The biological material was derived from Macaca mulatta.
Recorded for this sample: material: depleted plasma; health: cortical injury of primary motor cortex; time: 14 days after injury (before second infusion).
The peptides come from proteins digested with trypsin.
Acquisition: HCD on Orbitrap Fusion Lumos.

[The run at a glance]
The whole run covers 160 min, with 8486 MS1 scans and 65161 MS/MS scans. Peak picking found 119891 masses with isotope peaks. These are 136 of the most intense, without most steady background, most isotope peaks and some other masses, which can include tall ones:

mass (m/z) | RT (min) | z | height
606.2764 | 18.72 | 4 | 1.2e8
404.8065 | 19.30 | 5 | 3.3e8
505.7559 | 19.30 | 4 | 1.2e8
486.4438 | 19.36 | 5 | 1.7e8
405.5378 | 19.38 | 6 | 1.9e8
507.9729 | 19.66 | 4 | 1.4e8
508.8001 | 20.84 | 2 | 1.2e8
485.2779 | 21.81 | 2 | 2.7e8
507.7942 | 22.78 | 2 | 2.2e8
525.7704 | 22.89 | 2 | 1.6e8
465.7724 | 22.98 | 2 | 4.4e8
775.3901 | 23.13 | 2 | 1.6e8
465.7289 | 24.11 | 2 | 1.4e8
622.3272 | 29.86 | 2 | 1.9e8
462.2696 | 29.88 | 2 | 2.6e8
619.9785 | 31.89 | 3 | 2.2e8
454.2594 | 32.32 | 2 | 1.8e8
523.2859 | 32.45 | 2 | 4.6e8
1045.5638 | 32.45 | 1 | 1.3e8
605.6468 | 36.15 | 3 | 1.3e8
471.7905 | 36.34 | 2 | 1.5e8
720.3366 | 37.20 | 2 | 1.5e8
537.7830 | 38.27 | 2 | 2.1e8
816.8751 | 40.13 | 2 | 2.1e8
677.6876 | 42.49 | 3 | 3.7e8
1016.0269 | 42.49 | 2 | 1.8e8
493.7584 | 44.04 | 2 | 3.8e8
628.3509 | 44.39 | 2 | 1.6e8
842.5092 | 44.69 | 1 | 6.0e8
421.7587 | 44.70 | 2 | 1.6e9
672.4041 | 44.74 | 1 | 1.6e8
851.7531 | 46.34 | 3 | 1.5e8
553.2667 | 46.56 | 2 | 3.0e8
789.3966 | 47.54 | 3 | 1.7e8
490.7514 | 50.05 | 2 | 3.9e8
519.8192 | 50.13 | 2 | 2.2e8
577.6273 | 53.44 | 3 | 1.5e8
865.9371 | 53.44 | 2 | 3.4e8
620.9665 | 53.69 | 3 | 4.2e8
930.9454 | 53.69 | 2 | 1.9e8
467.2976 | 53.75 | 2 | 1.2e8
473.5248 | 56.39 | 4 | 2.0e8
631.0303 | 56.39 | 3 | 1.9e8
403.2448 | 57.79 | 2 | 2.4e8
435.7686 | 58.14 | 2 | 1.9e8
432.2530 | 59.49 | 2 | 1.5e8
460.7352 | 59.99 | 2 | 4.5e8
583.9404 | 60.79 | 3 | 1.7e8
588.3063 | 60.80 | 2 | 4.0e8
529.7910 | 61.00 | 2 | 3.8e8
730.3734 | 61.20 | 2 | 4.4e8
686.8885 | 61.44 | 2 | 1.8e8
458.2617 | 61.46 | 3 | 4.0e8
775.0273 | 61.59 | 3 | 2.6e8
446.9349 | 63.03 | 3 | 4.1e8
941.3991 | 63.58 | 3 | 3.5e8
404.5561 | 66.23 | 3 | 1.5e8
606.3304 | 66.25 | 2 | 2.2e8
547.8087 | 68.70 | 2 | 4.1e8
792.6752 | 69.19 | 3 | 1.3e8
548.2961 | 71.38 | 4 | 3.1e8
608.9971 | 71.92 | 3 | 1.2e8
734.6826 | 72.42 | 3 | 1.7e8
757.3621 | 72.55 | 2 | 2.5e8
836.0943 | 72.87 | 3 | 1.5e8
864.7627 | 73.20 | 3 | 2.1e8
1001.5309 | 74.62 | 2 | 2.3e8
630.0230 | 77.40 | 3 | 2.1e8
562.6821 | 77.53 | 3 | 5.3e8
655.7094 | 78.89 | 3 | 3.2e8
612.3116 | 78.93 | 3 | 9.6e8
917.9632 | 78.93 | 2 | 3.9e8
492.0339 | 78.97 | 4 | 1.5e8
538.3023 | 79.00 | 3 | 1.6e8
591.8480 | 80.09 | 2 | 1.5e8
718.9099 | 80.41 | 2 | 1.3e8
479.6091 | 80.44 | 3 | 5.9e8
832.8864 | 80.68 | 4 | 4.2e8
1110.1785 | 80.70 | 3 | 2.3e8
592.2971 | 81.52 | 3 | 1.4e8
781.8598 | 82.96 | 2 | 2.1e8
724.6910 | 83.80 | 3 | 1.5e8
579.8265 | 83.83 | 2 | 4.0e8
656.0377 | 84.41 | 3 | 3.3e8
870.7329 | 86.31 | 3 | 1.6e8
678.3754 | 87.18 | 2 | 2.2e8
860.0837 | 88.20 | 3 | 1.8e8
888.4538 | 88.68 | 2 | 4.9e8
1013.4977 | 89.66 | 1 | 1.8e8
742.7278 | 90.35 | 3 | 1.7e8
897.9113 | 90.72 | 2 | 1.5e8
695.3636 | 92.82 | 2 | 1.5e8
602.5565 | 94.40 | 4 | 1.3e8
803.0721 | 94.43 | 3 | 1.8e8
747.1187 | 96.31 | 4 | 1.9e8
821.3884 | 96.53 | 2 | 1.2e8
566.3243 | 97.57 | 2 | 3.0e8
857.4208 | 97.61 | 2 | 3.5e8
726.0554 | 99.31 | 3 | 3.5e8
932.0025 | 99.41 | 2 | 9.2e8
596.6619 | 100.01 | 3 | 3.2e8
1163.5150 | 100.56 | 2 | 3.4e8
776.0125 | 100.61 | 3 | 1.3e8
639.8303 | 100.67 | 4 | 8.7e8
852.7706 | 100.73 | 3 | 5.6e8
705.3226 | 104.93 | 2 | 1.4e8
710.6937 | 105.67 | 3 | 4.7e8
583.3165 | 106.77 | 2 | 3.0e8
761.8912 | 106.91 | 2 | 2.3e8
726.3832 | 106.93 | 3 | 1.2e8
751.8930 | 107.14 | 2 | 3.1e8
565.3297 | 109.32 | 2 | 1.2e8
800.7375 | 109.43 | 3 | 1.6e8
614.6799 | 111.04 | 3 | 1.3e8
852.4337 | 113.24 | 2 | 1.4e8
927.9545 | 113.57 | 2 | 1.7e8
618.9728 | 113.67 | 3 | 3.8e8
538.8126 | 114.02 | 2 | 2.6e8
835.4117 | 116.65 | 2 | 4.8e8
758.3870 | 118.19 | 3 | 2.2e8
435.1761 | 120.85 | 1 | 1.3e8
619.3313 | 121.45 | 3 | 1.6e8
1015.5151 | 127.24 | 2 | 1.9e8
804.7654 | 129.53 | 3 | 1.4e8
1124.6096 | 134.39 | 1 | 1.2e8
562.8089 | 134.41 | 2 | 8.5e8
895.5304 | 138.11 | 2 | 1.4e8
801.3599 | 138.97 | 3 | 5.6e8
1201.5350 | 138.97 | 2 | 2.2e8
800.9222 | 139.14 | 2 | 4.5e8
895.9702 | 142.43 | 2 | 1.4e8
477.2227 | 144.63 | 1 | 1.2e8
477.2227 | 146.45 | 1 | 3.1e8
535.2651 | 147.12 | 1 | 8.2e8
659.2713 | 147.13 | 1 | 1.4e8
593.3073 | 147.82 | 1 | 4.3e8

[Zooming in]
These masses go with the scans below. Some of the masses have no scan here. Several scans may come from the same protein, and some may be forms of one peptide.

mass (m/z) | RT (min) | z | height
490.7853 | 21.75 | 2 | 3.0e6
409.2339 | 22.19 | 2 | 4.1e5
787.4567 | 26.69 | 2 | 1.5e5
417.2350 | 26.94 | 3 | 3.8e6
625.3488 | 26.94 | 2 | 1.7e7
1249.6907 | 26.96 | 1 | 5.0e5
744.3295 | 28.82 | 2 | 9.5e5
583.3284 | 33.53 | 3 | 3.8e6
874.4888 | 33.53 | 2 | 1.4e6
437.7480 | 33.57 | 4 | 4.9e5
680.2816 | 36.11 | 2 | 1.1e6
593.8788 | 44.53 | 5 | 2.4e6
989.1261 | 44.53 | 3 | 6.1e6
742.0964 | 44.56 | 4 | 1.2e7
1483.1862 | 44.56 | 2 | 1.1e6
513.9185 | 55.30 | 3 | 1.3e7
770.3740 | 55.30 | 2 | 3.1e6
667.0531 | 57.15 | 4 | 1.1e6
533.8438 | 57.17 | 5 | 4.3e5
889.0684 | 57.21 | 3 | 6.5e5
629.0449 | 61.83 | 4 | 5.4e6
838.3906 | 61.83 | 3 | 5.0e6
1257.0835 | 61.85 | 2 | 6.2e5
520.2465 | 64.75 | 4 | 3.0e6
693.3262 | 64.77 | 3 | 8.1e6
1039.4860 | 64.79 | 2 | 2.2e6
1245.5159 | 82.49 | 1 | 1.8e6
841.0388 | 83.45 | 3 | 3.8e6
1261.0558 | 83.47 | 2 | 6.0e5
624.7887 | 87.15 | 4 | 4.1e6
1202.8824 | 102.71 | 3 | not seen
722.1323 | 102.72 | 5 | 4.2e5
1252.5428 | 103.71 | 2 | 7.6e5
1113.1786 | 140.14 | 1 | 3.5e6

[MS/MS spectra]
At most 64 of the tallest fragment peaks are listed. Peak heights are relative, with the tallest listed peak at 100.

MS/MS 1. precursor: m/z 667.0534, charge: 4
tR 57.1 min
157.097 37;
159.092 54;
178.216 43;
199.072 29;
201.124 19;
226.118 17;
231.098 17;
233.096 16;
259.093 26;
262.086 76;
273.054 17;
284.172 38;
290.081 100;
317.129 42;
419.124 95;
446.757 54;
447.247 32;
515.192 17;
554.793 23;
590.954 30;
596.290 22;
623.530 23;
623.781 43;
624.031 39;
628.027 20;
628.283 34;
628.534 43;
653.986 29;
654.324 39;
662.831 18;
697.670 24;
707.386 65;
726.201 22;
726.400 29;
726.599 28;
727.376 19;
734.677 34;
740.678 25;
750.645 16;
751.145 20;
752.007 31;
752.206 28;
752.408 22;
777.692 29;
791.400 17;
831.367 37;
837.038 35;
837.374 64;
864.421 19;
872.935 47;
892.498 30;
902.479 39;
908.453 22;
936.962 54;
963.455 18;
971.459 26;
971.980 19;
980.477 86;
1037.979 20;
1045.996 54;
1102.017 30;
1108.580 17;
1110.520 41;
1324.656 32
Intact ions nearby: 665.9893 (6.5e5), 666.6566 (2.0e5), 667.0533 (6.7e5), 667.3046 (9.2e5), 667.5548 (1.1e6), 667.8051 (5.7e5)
Peaks accounted for: 284.172 (y2 +HK), 707.386 (y5 +FLY), 892.498 (y7 +GK), 446.757 (y7^2), 1108.580 (y9 +TD), 554.793 (y9^2), 1324.656 (y11 +TD), 662.831 (y11^2), 791.400 (y13^2 +EK), 872.935 (y14^2 +Y), 908.453 (y15^2 +A), 936.962 (y16^2 +G), 980.477 (y17^2 +S), 653.986 (y17^3), 1045.996 (y18^2 +M), 697.670 (y18^3), 1110.520 (y19^2 +E), 740.678 (y19^3), 837.038 (y21^3 +C[Carbamidomethyl]E), 628.027 (y21^4), 157.097 (b2 +GV), 317.129 (b3 +C[Carbamidomethyl]), 654.324 (y11-NH3^2), 864.421 (y14-NH3^2), 1102.017 (y19-NH3^2), 231.098 (int EE-CO), 259.093 (int EE), 262.086 (int C[Carbamidomethyl]E-CO), 290.081 (int C[Carbamidomethyl]E), 419.124 (int C[Carbamidomethyl]EE), 628.283 (y21^4 isotope), 628.534 (y21^4 2nd isotope), 837.374 (y21^3 isotope)
Shortlist:
- GVC[Carbamidomethyl]EEMSGAYEKTDTDGKFLYHK [99%]
From: Protein AMBP (EGK_07399, G7NG46)

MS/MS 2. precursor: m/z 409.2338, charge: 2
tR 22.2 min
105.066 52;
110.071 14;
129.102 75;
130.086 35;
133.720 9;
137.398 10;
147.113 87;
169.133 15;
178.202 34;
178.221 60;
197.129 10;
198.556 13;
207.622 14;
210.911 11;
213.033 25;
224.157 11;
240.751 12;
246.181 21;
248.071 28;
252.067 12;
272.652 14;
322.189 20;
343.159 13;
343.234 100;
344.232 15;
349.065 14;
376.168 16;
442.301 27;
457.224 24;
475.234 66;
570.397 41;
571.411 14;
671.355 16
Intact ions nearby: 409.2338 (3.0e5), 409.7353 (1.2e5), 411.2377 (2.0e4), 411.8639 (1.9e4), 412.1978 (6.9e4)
Peaks accounted for: 147.113 (y1 +K), 246.181 (y2 +V), 343.234 (y3 +P), 442.301 (y4 +V), 570.397 (y5 +K), 248.071 (b2 +SC[Carbamidomethyl]), 376.168 (b3 +K), 475.234 (b4 +V), 671.355 (b6 +PV), 129.102 (y1-H2O), 130.086 (y1-NH3), 457.224 (b4-H2O), 169.133 (int VP-CO), 197.129 (int VP)
Shortlist:
- SC[Carbamidomethyl]KVPVK [99%]
From: Beta-2-glycoprotein 1 (EGK_08894, G7NJA8)

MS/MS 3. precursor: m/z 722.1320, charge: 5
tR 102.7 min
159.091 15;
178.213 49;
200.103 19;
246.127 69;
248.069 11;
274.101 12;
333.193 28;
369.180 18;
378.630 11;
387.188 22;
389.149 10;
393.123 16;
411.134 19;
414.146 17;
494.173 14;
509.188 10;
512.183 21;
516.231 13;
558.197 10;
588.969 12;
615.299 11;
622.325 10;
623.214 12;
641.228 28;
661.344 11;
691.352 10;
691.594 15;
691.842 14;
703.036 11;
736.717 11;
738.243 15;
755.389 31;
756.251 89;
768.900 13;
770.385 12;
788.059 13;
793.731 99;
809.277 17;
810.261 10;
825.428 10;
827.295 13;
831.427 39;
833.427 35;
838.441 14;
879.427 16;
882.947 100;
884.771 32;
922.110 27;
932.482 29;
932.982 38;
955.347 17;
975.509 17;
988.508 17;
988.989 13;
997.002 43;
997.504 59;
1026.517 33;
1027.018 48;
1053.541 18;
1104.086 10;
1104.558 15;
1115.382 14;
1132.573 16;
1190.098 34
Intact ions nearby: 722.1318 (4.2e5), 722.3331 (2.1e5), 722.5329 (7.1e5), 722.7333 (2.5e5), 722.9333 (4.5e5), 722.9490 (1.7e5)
Peaks accounted for: 333.193 (y2 +WK), 838.441 (y7), 975.509 (y8 +H), 1104.558 (y9 +E), 770.385 (y12^2 +C[Carbamidomethyl]FK), 882.947 (y14^2 +PK), 588.969 (y14^3), 932.482 (y15^2 +V), 997.002 (y16^2 +E), 1053.541 (y17^2 +I), 1104.086 (y18^2 +T), 1132.573 (y19^2 +G), 755.389 (y19^3), 1190.098 (y20^2 +D), 793.731 (y20^3), 831.427 (y21^3 +I), 884.771 (y22^3 +C[Carbamidomethyl]), 248.069 (b2 +C[Carbamidomethyl]S), 411.134 (b3 +Y), 512.183 (b4 +T), 641.228 (b5 +E), 756.251 (b6 +D), 827.295 (b7 +A), 955.347 (b8 +Q), 1115.382 (b9 +C[Carbamidomethyl]), 825.428 (y13-H2O^2), 988.508 (y16-NH3^2), 393.123 (b3-H2O), 494.173 (b4-H2O), 623.214 (b5-H2O), 738.243 (b6-H2O), 809.277 (b7-H2O), 200.103 (int AQ), 387.188 (int IDGT), 389.149 (int C[Carbamidomethyl]ID), 509.188 (int YTED), 159.091 (W immonium), 932.982 (y15^2 isotope), 997.504 (y16^2 isotope)
Shortlist:
- C[Carbamidomethyl]SYTEDAQC[Carbamidomethyl]IDGTIEVPKC[Carbamidomethyl]FKEHSSLAFWK [99%]
From: Beta-2-glycoprotein 1 (EGK_08894, G7NJA8)

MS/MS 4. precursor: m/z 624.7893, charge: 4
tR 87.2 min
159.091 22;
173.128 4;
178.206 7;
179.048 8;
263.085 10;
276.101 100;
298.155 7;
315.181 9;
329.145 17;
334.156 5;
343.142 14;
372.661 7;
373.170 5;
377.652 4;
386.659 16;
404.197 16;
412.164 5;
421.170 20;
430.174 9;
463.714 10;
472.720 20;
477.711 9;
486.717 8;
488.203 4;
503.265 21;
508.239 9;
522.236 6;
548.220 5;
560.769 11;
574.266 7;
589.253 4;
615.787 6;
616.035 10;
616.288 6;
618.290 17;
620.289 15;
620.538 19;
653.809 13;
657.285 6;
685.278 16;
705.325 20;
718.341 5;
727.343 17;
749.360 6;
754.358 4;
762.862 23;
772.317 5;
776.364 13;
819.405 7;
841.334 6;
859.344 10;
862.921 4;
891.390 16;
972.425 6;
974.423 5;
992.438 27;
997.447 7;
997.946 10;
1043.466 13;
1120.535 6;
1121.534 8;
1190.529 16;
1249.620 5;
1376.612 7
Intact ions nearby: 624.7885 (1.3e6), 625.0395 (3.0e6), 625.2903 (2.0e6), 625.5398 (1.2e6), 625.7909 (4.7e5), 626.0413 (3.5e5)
Peaks accounted for: 179.048 (y1 +C[Carbamidomethyl]), 276.101 (y2 +P), 404.197 (y3 +K), 503.265 (y4 +V), 618.290 (y5 +D), 705.325 (y6 +S), 776.364 (y7 +A), 891.390 (y8 +D), 992.438 (y9 +T), 1120.535 (y10 +K), 560.769 (y10^2), 653.809 (y11^2 +W), 727.343 (y12^2 +F), 762.862 (y13^2 +A), 819.405 (y14^2 +L), 862.921 (y15^2 +S), 548.220 (b4), 685.278 (b5 +H), 343.142 (b5^2), 772.317 (b6 +S), 386.659 (b6^2), 859.344 (b7 +S), 430.174 (b7^2), 972.425 (b8 +L), 486.717 (b8^2), 1043.466 (b9 +A), 522.236 (b9^2), 1190.529 (b10 +F), 1376.612 (b11 +W), 574.266 (b14^3 +KTD), 997.447 (b17^2 +ASD), 974.423 (y9-H2O), 718.341 (y12-H2O^2), 377.652 (b6-H2O^2), 841.334 (b7-H2O), 421.170 (b7-H2O^2), 477.711 (b8-H2O^2), 263.085 (a2), 657.285 (a5), 620.289 (prec-H2O^4), 620.538 (prec-NH3^4), 315.181 (int WK), 334.156 (int FW), 373.170 (int ASDV), 159.091 (W immonium), 997.946 (b17^2 isotope), 1121.534 (y10 isotope)
Shortlist:
- C[Pyro-carbamidomethyl]FKEHSSLAFWKTDASDVKPC[Carbamidomethyl] [70%]
From: Beta-2-glycoprotein 1 (EGK_08894, G7NJA8), if the peptide is right

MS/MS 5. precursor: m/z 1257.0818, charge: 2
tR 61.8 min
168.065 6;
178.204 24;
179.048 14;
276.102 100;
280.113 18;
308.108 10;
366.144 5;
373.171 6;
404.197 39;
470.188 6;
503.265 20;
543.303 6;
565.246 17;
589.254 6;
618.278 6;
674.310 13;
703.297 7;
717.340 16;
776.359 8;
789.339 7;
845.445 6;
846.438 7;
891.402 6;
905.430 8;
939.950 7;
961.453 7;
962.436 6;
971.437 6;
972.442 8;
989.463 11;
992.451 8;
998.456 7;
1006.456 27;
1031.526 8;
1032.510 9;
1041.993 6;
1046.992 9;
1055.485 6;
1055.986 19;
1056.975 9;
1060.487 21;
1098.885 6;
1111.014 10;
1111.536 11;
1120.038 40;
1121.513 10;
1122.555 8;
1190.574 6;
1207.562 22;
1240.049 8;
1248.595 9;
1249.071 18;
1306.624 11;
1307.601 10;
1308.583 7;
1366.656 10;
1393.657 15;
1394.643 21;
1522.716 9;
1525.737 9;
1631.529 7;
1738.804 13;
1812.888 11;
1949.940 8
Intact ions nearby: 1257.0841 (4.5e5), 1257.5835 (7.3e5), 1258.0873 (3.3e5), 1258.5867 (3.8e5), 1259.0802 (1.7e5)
Peaks accounted for: 179.048 (y1 +C[Carbamidomethyl]), 276.102 (y2 +P), 404.197 (y3 +K), 503.265 (y4 +V), 776.359 (y7 +ASD), 891.402 (y8 +D), 992.451 (y9 +T), 1306.624 (y11 +WK), 308.108 (b2 +C[Carbamidomethyl]F), 565.246 (b4 +KE), 789.339 (b6 +HS), 989.463 (b8 +SL), 1060.487 (b9 +A), 1207.562 (b10 +F), 1393.657 (b11 +W), 1055.485 (b18^2), 971.437 (b8-H2O), 972.442 (b8-NH3), 1046.992 (b18-NH3^2), 1111.014 (b19-NH3^2), 280.113 (a2), 961.453 (a8), 373.171 (int ASDV)
Shortlist:
- C[Carbamidomethyl]FKEHSSLAFWKTDASDVKPC[Carbamidomethyl] [99%]
From: Beta-2-glycoprotein 1 (EGK_08894, G7NJA8)

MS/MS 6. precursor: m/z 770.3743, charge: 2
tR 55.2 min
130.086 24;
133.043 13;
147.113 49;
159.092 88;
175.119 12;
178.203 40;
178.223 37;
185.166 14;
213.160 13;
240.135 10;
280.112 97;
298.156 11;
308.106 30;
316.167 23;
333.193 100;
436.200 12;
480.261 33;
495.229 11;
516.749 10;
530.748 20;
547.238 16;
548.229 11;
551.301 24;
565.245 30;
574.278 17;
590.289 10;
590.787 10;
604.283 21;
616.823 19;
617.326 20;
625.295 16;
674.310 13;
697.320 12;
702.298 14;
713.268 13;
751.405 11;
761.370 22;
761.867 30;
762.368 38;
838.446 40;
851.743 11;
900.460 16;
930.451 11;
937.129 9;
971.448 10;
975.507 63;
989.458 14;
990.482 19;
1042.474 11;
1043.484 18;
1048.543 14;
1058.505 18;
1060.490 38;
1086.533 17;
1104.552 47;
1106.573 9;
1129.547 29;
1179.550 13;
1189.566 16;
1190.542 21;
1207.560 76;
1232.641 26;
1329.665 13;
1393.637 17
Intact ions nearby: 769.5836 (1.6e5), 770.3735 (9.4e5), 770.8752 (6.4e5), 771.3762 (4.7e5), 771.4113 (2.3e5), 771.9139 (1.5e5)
Relative to scan 5, this peptide measures about 973.41 Da lighter. Recurring here: scan 5's b2, b4, b8, b9, b10 and b11.
Peaks accounted for: 147.113 (y1 +K), 333.193 (y2 +W), 480.261 (y3 +F), 551.301 (y4 +A), 751.405 (y6 +SL), 838.446 (y7 +S), 975.507 (y8 +H), 1104.552 (y9 +E), 1232.641 (y10 +K), 616.823 (y10^2), 308.106 (b2 +C[Carbamidomethyl]F), 436.200 (b3 +K), 565.245 (b4 +E), 702.298 (b5 +H), 989.458 (b8 +SSL), 495.229 (b8^2), 1060.490 (b9 +A), 530.748 (b9^2), 1207.560 (b10 +F), 604.283 (b10^2), 1393.637 (b11 +W), 697.320 (b11^2), 130.086 (y1-NH3), 316.167 (y2-NH3), 1086.533 (y9-H2O), 547.238 (b4-H2O), 971.448 (b8-H2O), 1042.474 (b9-H2O), 1190.542 (b10-NH3), 133.043 (a1), 280.112 (a2), 674.310 (a5), 761.370 (prec-H2O^2), 761.867 (prec-NH3^2), 159.092 (W immonium), 617.326 (y10^2 isotope), 762.368 (prec-NH3^2 isotope)
Shortlist:
- C[Carbamidomethyl]FKEHSSLAFWK [99%]
From: Beta-2-glycoprotein 1 (EGK_08894, G7NJA8)

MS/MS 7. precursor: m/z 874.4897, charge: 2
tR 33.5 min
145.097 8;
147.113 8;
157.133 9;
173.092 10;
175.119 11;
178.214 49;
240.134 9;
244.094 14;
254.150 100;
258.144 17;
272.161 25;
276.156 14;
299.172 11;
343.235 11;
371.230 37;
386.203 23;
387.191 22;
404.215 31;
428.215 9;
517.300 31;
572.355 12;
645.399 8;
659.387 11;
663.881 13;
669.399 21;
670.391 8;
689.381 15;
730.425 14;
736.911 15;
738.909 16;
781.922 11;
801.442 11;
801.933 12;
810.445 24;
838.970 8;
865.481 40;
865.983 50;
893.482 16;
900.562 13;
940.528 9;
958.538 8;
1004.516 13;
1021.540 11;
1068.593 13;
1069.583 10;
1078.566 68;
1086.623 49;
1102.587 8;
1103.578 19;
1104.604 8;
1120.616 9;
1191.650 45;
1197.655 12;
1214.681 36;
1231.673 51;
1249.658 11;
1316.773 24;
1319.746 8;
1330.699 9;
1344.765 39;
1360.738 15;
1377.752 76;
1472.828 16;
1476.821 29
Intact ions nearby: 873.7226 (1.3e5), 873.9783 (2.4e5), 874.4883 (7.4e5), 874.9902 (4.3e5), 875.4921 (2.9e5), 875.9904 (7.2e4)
Peaks accounted for: 147.113 (y1 +K), 276.156 (y2 +E), 404.215 (y3 +Q), 517.300 (y4 +I), 645.399 (y5 +K), 900.562 (y7 +RV), 1086.623 (y9 +GE), 1214.681 (y10 +Q), 1377.752 (y11 +Y), 689.381 (y11^2), 1476.821 (y12 +V), 738.909 (y12^2), 838.970 (y14^2 +TV), 173.092 (b2 +AT), 272.161 (b3 +V), 371.230 (b4 +V), 1004.516 (b9), 1103.578 (b10 +V), 1231.673 (b11 +K), 1344.765 (b12 +I), 1472.828 (b13 +Q), 736.911 (b13^2), 801.442 (b14^2 +E), 258.144 (y2-H2O), 386.203 (y3-H2O), 387.191 (y3-NH3), 1197.655 (y10-NH3), 1360.738 (y11-NH3), 254.150 (b3-H2O), 663.881 (b12-H2O^2), 145.097 (a2), 343.235 (a4), 1316.773 (a12), 865.481 (prec-H2O^2), 865.983 (prec-NH3^2)
Shortlist:
- ATVVYQGERVKIQEK [99%]
From: Beta-2-glycoprotein 1 (EGK_08894, G7NJA8)
Likely interfering peptide: AINEKLGQYASPTAKR (2+), giving 175.119 (y1), 299.172 (b3), 428.215 (b4), 572.355 (y5), 659.387 (y6), 669.399 (b6), 730.425 (y7), 893.482 (y8), 1021.540 (y9), 1078.566 (y10), 1191.650 (y11), 1319.746 (y12)

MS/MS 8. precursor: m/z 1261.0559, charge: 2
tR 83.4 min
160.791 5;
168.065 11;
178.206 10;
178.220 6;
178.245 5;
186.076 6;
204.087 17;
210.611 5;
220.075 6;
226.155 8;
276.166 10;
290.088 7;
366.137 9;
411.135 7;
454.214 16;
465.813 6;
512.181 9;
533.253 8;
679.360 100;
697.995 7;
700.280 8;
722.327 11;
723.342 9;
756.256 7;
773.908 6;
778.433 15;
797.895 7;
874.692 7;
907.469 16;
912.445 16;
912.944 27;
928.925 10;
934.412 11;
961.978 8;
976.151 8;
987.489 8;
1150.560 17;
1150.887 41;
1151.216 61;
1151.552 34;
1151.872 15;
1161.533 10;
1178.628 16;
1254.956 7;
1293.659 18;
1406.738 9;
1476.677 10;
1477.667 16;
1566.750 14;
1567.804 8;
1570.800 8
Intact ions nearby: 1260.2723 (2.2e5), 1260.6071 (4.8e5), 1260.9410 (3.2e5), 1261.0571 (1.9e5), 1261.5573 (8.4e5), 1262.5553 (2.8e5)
Relative to scan 3, this peptide measures about 1085.53 Da lighter. Recurring here: that scan's b3, b4 and b6.
Peaks accounted for: 454.214 (y3 +C[Carbamidomethyl]FK), 679.360 (y5 +PK), 778.433 (y6 +V), 907.469 (y7 +E), 1178.628 (y10 +GTI), 1293.659 (y11 +D), 1406.738 (y12 +I), 1566.750 (y13 +C[Carbamidomethyl]), 411.135 (b3 +C[Carbamidomethyl]SY), 512.181 (b4 +T), 756.256 (b6 +ED), 220.075 (a2), 533.253 (int PKC[Carbamidomethyl]F)
Shortlist:
- C[Carbamidomethyl]SYTEDAQC[Carbamidomethyl]IDGTIEVPKC[Carbamidomethyl]FK [99%]
From: Beta-2-glycoprotein 1 (EGK_08894, G7NJA8)

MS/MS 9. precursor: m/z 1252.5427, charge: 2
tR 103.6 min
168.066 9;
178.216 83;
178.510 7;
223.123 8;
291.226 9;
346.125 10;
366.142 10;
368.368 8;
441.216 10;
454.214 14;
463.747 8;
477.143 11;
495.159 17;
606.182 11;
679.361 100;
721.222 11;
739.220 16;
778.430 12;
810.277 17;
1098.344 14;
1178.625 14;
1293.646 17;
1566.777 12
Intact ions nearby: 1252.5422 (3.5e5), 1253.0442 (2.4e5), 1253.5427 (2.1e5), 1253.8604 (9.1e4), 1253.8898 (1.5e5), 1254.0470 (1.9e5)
Peaks accounted for: 454.214 (y3 +C[Carbamidomethyl]FK), 679.361 (y5 +PK), 778.430 (y6 +V), 1178.625 (y10), 1293.646 (y11 +D), 1566.777 (y13 +C[Carbamidomethyl]I), 495.159 (b4), 739.220 (b6 +ED), 1098.344 (b9 +AQC[Carbamidomethyl]), 477.143 (b4-H2O), 606.182 (b5-H2O), 721.222 (b6-H2O), 346.125 (int TED)
Shortlist:
- C[Pyro-carbamidomethyl]SYTEDAQC[Carbamidomethyl]IDGTIEVPKC[Carbamidomethyl]FK [35%]
From: Beta-2-glycoprotein 1 (EGK_08894, G7NJA8), if the peptide is right

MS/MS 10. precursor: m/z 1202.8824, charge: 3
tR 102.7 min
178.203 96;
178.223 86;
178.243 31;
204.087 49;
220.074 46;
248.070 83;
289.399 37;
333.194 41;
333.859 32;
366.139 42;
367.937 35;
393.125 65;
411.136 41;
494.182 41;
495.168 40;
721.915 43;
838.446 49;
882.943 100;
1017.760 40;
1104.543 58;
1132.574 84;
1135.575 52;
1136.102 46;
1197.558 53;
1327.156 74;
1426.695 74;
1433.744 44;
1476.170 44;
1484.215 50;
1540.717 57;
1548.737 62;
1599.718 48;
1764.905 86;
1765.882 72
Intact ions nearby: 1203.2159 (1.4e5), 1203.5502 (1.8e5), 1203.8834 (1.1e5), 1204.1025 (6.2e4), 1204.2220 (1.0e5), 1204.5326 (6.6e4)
The same neutral mass as scan 3, at another charge and at about the same time. Recurring here: that scan's b2, b3, y2, y7, y9, y14^2 and y19^2.
Peaks accounted for: 333.194 (y2 +WK), 838.446 (y7), 1104.543 (y9 +EH), 1764.905 (y14), 882.943 (y14^2), 1132.574 (y19^2), 248.070 (b2 +C[Carbamidomethyl]S), 411.136 (b3 +Y), 393.125 (b3-H2O), 220.074 (a2)
Shortlist:
- C[Carbamidomethyl]SYTEDAQC[Carbamidomethyl]IDGTIEVPKC[Carbamidomethyl]FKEHSSLAFWK [60%]
From: Beta-2-glycoprotein 1 (EGK_08894, G7NJA8), if the peptide is right

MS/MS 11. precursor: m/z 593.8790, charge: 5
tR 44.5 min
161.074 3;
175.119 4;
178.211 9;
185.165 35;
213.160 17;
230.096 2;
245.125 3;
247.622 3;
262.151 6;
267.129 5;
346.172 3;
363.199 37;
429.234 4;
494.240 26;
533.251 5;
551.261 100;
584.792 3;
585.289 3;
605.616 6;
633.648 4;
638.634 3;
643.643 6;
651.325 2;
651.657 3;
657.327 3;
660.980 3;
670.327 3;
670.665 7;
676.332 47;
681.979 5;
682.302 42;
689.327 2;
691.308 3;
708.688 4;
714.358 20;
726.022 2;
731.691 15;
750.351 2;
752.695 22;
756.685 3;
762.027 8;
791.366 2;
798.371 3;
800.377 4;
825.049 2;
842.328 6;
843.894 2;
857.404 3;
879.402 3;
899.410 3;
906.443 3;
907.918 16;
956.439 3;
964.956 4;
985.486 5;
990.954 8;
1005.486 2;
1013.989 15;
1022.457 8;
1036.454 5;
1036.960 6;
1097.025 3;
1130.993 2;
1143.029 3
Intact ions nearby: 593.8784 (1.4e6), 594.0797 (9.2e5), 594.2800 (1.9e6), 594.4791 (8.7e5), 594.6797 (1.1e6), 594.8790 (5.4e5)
Peaks accounted for: 175.119 (y1 +R), 262.151 (y2 +S), 363.199 (y3 +T), 494.240 (y4 +M), 247.622 (y4^2), 551.261 (y5 +G), 682.302 (y6 +M), 842.328 (y7 +C[Carbamidomethyl]), 213.160 (b2 +LV), 429.234 (b4 +TD), 906.443 (b16^2), 633.648 (b17^3 +S), 985.486 (b18^2 +A), 657.327 (b18^3), 1013.989 (b19^2 +G), 676.332 (b19^3), 708.688 (b20^3 +P), 762.027 (b21^3 +C[Carbamidomethyl]), 245.125 (y2-NH3), 346.172 (y3-NH3), 533.251 (y5-H2O), 267.129 (y5-H2O^2), 1005.486 (b19-NH3^2), 185.165 (a2)
Shortlist:
- LVTDVTKKEDSC[Carbamidomethyl]QLGHSAGPC[Carbamidomethyl]MGMTSR [99%]
From: Protein AMBP (EGK_07399, G7NG46)

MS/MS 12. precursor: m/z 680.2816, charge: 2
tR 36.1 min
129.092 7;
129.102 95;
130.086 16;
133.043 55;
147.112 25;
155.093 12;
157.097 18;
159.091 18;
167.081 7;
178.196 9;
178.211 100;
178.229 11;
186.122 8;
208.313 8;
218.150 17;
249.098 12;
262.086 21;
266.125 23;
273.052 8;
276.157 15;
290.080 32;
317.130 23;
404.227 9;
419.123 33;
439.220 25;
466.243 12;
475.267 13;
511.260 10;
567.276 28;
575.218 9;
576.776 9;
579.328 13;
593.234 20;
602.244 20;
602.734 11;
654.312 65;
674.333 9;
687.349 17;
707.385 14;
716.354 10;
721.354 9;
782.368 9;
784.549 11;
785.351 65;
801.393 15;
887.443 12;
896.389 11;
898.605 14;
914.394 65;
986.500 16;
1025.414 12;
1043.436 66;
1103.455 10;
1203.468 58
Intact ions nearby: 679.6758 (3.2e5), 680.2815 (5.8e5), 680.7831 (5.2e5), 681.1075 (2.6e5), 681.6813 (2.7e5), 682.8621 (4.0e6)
Peaks accounted for: 147.112 (y1 +K), 276.157 (y2 +E), 439.220 (y3 +Y), 567.276 (y5 +GA), 654.312 (y6 +S), 785.351 (y7 +M), 914.394 (y8 +E), 1043.436 (y9 +E), 1203.468 (y10 +C[Carbamidomethyl]), 602.244 (y10^2), 157.097 (b2 +GV), 317.130 (b3 +C[Carbamidomethyl]), 575.218 (b5 +EE), 130.086 (y1-NH3), 896.389 (y8-H2O), 1025.414 (y9-H2O), 593.234 (y10-H2O^2), 129.102 (a2), 262.086 (int C[Carbamidomethyl]E-CO), 290.080 (int C[Carbamidomethyl]E), 419.123 (int C[Carbamidomethyl]EE), 133.043 (C(cam) immonium)
Shortlist:
- GVC[Carbamidomethyl]EEMSGAYEK [99%]
From: Protein AMBP (EGK_07399, G7NG46)
Likely interfering peptide: HQTVLQNTEGKNPDAWAK (3+), giving 218.150 (y2), 266.125 (b2), 404.227 (y3), 466.243 (b4), 475.267 (y4), 579.328 (b5), 687.349 (y6), 707.385 (b6), 801.393 (y7)

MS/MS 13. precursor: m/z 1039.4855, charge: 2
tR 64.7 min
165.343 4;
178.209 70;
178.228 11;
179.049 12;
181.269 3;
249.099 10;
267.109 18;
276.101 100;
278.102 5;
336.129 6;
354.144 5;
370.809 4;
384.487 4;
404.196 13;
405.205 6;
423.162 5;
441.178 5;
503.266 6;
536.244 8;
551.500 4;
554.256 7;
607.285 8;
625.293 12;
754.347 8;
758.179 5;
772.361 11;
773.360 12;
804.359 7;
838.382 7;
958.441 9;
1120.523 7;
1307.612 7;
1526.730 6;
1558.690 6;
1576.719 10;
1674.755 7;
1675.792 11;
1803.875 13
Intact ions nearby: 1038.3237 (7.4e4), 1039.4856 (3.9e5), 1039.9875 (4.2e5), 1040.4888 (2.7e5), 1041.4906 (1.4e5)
Against scan 5, this peptide measures about 435.19 Da lighter. Recurring here: scan 5's y1, y2, y3 and y4. Moved by the same mass: that scan's b6 to 354.144 (b3 here), b9 to 625.293 (b6 here), b10 to 772.361 (b7 here).
Peaks accounted for: 179.049 (y1 +C[Carbamidomethyl]), 276.101 (y2 +P), 404.196 (y3 +K), 503.266 (y4 +V), 1120.523 (y10), 267.109 (b2 +EH), 354.144 (b3 +S), 441.178 (b4 +S), 554.256 (b5 +L), 625.293 (b6 +A), 772.361 (b7 +F), 958.441 (b8 +W), 249.099 (b2-H2O), 336.129 (b3-H2O), 423.162 (b4-H2O), 536.244 (b5-H2O), 607.285 (b6-H2O), 754.347 (b7-H2O), 1558.690 (b14-NH3)
Shortlist:
- EHSSLAFWKTDASDVKPC[Carbamidomethyl] [99%]
From: Beta-2-glycoprotein 1 (EGK_08894, G7NJA8)

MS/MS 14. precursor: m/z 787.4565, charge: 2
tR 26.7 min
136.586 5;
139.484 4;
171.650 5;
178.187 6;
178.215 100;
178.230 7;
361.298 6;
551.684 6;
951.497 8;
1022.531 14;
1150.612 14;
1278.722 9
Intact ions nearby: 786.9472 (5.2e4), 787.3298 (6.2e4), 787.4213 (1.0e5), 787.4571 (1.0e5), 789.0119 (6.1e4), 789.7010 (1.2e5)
Peaks accounted for: 951.497 (y8), 1022.531 (y9 +A), 1150.612 (y10 +K), 1278.722 (y11 +K)
Shortlist:
- VPVKKATVVYQGER [90%]
From: Beta-2-glycoprotein 1 (EGK_08894, G7NJA8)

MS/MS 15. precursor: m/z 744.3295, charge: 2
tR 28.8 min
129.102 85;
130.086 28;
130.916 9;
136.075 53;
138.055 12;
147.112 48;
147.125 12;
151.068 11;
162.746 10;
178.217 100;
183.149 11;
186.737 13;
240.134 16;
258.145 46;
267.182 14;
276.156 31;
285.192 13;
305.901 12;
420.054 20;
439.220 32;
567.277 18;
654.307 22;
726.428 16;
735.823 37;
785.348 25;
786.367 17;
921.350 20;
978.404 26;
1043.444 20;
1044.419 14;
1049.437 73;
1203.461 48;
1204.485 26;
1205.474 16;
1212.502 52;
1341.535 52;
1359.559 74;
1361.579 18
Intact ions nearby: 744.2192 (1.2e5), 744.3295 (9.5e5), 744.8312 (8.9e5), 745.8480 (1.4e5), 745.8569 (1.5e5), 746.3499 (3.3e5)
Against scan 12, the neutral mass is about 128.10 Da heavier. Shared peaks include that scan's y1, y2, y3, y5, y6, y7, y9 and y10. Moved by the same mass: scan 12's b2 to 285.192 (b3 here).
Peaks accounted for: 147.112 (y1 +K), 276.156 (y2 +E), 439.220 (y3 +Y), 567.277 (y5 +GA), 654.307 (y6 +S), 785.348 (y7 +M), 1043.444 (y9 +EE), 1203.461 (y10 +C[Carbamidomethyl]), 1359.559 (y12 +GV), 285.192 (b3 +KGV), 978.404 (b9), 1049.437 (b10 +A), 1212.502 (b11 +Y), 1341.535 (b12 +E), 129.102 (y1-H2O), 130.086 (y1-NH3), 258.145 (y2-H2O), 267.182 (b3-H2O), 735.823 (prec-NH3^2), 136.075 (Y immonium)
Shortlist:
- KGVC[Carbamidomethyl]EEMSGAYEK [99%]
From: Protein AMBP (EGK_07399, G7NG46)

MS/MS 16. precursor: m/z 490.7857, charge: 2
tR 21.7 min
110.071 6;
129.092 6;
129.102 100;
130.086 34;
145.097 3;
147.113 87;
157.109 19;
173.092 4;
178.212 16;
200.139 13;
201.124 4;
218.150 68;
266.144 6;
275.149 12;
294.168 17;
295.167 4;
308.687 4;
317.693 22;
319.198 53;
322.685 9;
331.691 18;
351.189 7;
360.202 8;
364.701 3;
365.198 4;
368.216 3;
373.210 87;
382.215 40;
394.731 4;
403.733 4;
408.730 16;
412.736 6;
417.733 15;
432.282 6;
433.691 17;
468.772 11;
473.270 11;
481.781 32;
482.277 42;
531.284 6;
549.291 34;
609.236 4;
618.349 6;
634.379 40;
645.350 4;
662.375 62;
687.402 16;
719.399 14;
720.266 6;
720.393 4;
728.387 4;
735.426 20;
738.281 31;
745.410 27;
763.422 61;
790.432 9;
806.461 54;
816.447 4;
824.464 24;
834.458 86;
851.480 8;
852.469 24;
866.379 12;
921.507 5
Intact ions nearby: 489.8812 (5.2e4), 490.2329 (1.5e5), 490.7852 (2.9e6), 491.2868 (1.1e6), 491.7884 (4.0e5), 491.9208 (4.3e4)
Peaks accounted for: 147.113 (y1 +K), 218.150 (y2 +A), 319.198 (y3 +T), 432.282 (y4 +I), 687.402 (y7 +GPT), 824.464 (y8 +H), 412.736 (y8^2), 294.168 (b2 +RH), 351.189 (b3 +G), 549.291 (b5 +PT), 275.149 (b5^2), 662.375 (b6 +I), 331.691 (b6^2), 763.422 (b7 +T), 382.215 (b7^2), 834.458 (b8 +A), 417.733 (b8^2), 129.102 (y1-H2O), 130.086 (y1-NH3), 200.139 (y2-H2O), 201.124 (y2-NH3), 403.733 (y8-H2O^2), 531.284 (b5-H2O), 266.144 (b5-H2O^2), 645.350 (b6-NH3), 322.685 (b6-H2O^2), 745.410 (b7-H2O), 373.210 (b7-H2O^2), 816.447 (b8-H2O), 408.730 (b8-H2O^2), 634.379 (a6), 735.426 (a7), 806.461 (a8), 481.781 (prec-H2O^2), 482.277 (prec-NH3^2), 145.097 (int TA-CO), 173.092 (int TA), 110.071 (H immonium)
Shortlist:
- RHGPTITAK [99%]
From: Protein AMBP (EGK_07399, G7NG46)

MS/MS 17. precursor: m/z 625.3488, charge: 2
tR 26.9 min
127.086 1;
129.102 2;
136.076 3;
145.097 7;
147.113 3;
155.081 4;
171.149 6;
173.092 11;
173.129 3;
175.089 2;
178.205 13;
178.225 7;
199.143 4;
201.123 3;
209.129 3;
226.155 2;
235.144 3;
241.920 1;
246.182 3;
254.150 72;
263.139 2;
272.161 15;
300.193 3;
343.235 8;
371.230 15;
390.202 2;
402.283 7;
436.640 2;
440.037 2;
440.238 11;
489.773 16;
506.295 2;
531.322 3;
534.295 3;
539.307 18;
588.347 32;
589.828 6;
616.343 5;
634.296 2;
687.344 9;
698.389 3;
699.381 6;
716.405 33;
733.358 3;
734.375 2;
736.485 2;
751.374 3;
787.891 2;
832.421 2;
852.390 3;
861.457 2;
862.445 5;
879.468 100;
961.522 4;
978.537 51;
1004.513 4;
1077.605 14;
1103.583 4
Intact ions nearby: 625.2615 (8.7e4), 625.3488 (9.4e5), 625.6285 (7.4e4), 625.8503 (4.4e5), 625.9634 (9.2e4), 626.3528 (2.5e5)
Against scan 7, this peptide measures about 498.28 Da lighter. The peaks in common include scan 7's b2, b3, b4, b9, b10 and y1. Moved by the same mass, divided by the ion's charge: scan 7's y7 to 402.283 (y3 here), y9 to 588.347 (y5 here), y10 to 716.405 (y6 here), y11 to 879.468 (y7 here), y11^2 to 440.238 (y7^2 here).
Peaks accounted for: 147.113 (y1 +K), 246.182 (y2 +V), 402.283 (y3 +R), 531.322 (y4 +E), 588.347 (y5 +G), 716.405 (y6 +Q), 879.468 (y7 +Y), 440.238 (y7^2), 978.537 (y8 +V), 489.773 (y8^2), 1077.605 (y9 +V), 539.307 (y9^2), 589.828 (y10^2 +T), 173.092 (b2 +AT), 272.161 (b3 +V), 371.230 (b4 +V), 534.295 (b5 +Y), 1004.513 (b9), 1103.583 (b10 +V), 129.102 (y1-H2O), 698.389 (y6-H2O), 699.381 (y6-NH3), 861.457 (y7-H2O), 862.445 (y7-NH3), 155.081 (b2-H2O), 254.150 (b3-H2O), 145.097 (a2), 343.235 (a4), 506.295 (a5), 616.343 (prec-H2O^2), 171.149 (int VV-CO), 173.129 (int TV-CO), 199.143 (int VV), 201.123 (int TV), 235.144 (int VY-CO), 263.139 (int VY), 300.193 (int TVV), 136.076 (Y immonium)
Shortlist:
- ATVVYQGERVK [99%]
From: Beta-2-glycoprotein 1 (EGK_08894, G7NJA8)

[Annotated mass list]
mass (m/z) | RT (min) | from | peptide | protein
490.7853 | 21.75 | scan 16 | RHGPTITAK | Protein AMBP (G7NG46)
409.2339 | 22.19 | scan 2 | SC[Carbamidomethyl]KVPVK | Beta-2-glycoprotein 1 (G7NJA8)
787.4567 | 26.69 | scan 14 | VPVKKATVVYQGER | Beta-2-glycoprotein 1 (G7NJA8)
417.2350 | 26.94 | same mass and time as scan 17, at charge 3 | ATVVYQGERVK | Beta-2-glycoprotein 1 (G7NJA8)
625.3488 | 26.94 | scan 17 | ATVVYQGERVK | Beta-2-glycoprotein 1 (G7NJA8)
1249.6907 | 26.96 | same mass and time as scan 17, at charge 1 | ATVVYQGERVK | Beta-2-glycoprotein 1 (G7NJA8)
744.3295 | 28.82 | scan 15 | KGVC[Carbamidomethyl]EEMSGAYEK | Protein AMBP (G7NG46)
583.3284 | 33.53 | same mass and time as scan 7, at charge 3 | ATVVYQGERVKIQEK | Beta-2-glycoprotein 1 (G7NJA8)
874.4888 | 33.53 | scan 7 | ATVVYQGERVKIQEK | Beta-2-glycoprotein 1 (G7NJA8)
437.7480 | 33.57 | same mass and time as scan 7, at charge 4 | ATVVYQGERVKIQEK | Beta-2-glycoprotein 1 (G7NJA8)
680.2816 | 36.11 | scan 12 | GVC[Carbamidomethyl]EEMSGAYEK | Protein AMBP (G7NG46)
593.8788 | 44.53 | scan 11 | LVTDVTKKEDSC[Carbamidomethyl]QLGHSAGPC[Carbamidomethyl]MGMTSR | Protein AMBP (G7NG46)
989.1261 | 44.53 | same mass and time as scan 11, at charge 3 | LVTDVTKKEDSC[Carbamidomethyl]QLGHSAGPC[Carbamidomethyl]MGMTSR | Protein AMBP (G7NG46)
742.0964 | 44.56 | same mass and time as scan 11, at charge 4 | LVTDVTKKEDSC[Carbamidomethyl]QLGHSAGPC[Carbamidomethyl]MGMTSR | Protein AMBP (G7NG46)
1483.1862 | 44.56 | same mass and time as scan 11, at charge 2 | LVTDVTKKEDSC[Carbamidomethyl]QLGHSAGPC[Carbamidomethyl]MGMTSR | Protein AMBP (G7NG46)
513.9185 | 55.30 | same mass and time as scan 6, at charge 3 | C[Carbamidomethyl]FKEHSSLAFWK | Beta-2-glycoprotein 1 (G7NJA8)
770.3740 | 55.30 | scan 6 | C[Carbamidomethyl]FKEHSSLAFWK | Beta-2-glycoprotein 1 (G7NJA8)
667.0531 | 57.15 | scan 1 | GVC[Carbamidomethyl]EEMSGAYEKTDTDGKFLYHK | Protein AMBP (G7NG46)
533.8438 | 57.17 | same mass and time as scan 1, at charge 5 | GVC[Carbamidomethyl]EEMSGAYEKTDTDGKFLYHK | Protein AMBP (G7NG46)
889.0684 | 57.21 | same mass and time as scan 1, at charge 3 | GVC[Carbamidomethyl]EEMSGAYEKTDTDGKFLYHK | Protein AMBP (G7NG46)
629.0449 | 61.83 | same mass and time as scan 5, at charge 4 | C[Carbamidomethyl]FKEHSSLAFWKTDASDVKPC[Carbamidomethyl] | Beta-2-glycoprotein 1 (G7NJA8)
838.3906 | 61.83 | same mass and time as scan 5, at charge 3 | C[Carbamidomethyl]FKEHSSLAFWKTDASDVKPC[Carbamidomethyl] | Beta-2-glycoprotein 1 (G7NJA8)
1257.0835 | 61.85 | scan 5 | C[Carbamidomethyl]FKEHSSLAFWKTDASDVKPC[Carbamidomethyl] | Beta-2-glycoprotein 1 (G7NJA8)
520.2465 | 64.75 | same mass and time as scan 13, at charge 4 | EHSSLAFWKTDASDVKPC[Carbamidomethyl] | Beta-2-glycoprotein 1 (G7NJA8)
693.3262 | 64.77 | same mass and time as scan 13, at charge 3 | EHSSLAFWKTDASDVKPC[Carbamidomethyl] | Beta-2-glycoprotein 1 (G7NJA8)
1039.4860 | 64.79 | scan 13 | EHSSLAFWKTDASDVKPC[Carbamidomethyl] | Beta-2-glycoprotein 1 (G7NJA8)
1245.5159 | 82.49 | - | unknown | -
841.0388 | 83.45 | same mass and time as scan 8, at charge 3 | C[Carbamidomethyl]SYTEDAQC[Carbamidomethyl]IDGTIEVPKC[Carbamidomethyl]FK | Beta-2-glycoprotein 1 (G7NJA8)
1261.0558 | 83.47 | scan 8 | C[Carbamidomethyl]SYTEDAQC[Carbamidomethyl]IDGTIEVPKC[Carbamidomethyl]FK | Beta-2-glycoprotein 1 (G7NJA8)
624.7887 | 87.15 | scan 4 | C[Pyro-carbamidomethyl]FKEHSSLAFWKTDASDVKPC[Carbamidomethyl] (uncertain) | Beta-2-glycoprotein 1 (G7NJA8), if the peptide is right
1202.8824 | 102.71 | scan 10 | C[Carbamidomethyl]SYTEDAQC[Carbamidomethyl]IDGTIEVPKC[Carbamidomethyl]FKEHSSLAFWK (uncertain) | Beta-2-glycoprotein 1 (G7NJA8), if the peptide is right
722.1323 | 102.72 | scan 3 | C[Carbamidomethyl]SYTEDAQC[Carbamidomethyl]IDGTIEVPKC[Carbamidomethyl]FKEHSSLAFWK | Beta-2-glycoprotein 1 (G7NJA8)
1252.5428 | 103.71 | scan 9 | C[Pyro-carbamidomethyl]SYTEDAQC[Carbamidomethyl]IDGTIEVPKC[Carbamidomethyl]FK (only a guess) | Beta-2-glycoprotein 1 (G7NJA8), if the peptide is right
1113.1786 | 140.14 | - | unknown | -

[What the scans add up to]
- Scans 1, 11, 12, 15 and 16: 5 peptides of Protein AMBP (EGK_07399, G7NG46). These scans cover residues 88-111, 141-149 and 220-246 of its 352 residues.
- Scans 2, 3, 5, 6, 7, 8, 13, 14 and 17: 9 peptides of Beta-2-glycoprotein 1 (EGK_08894, G7NJA8). These scans cover residues 263-285 and 307-345 of its 345 residues. Scans 4, 9 and 10 may belong here too.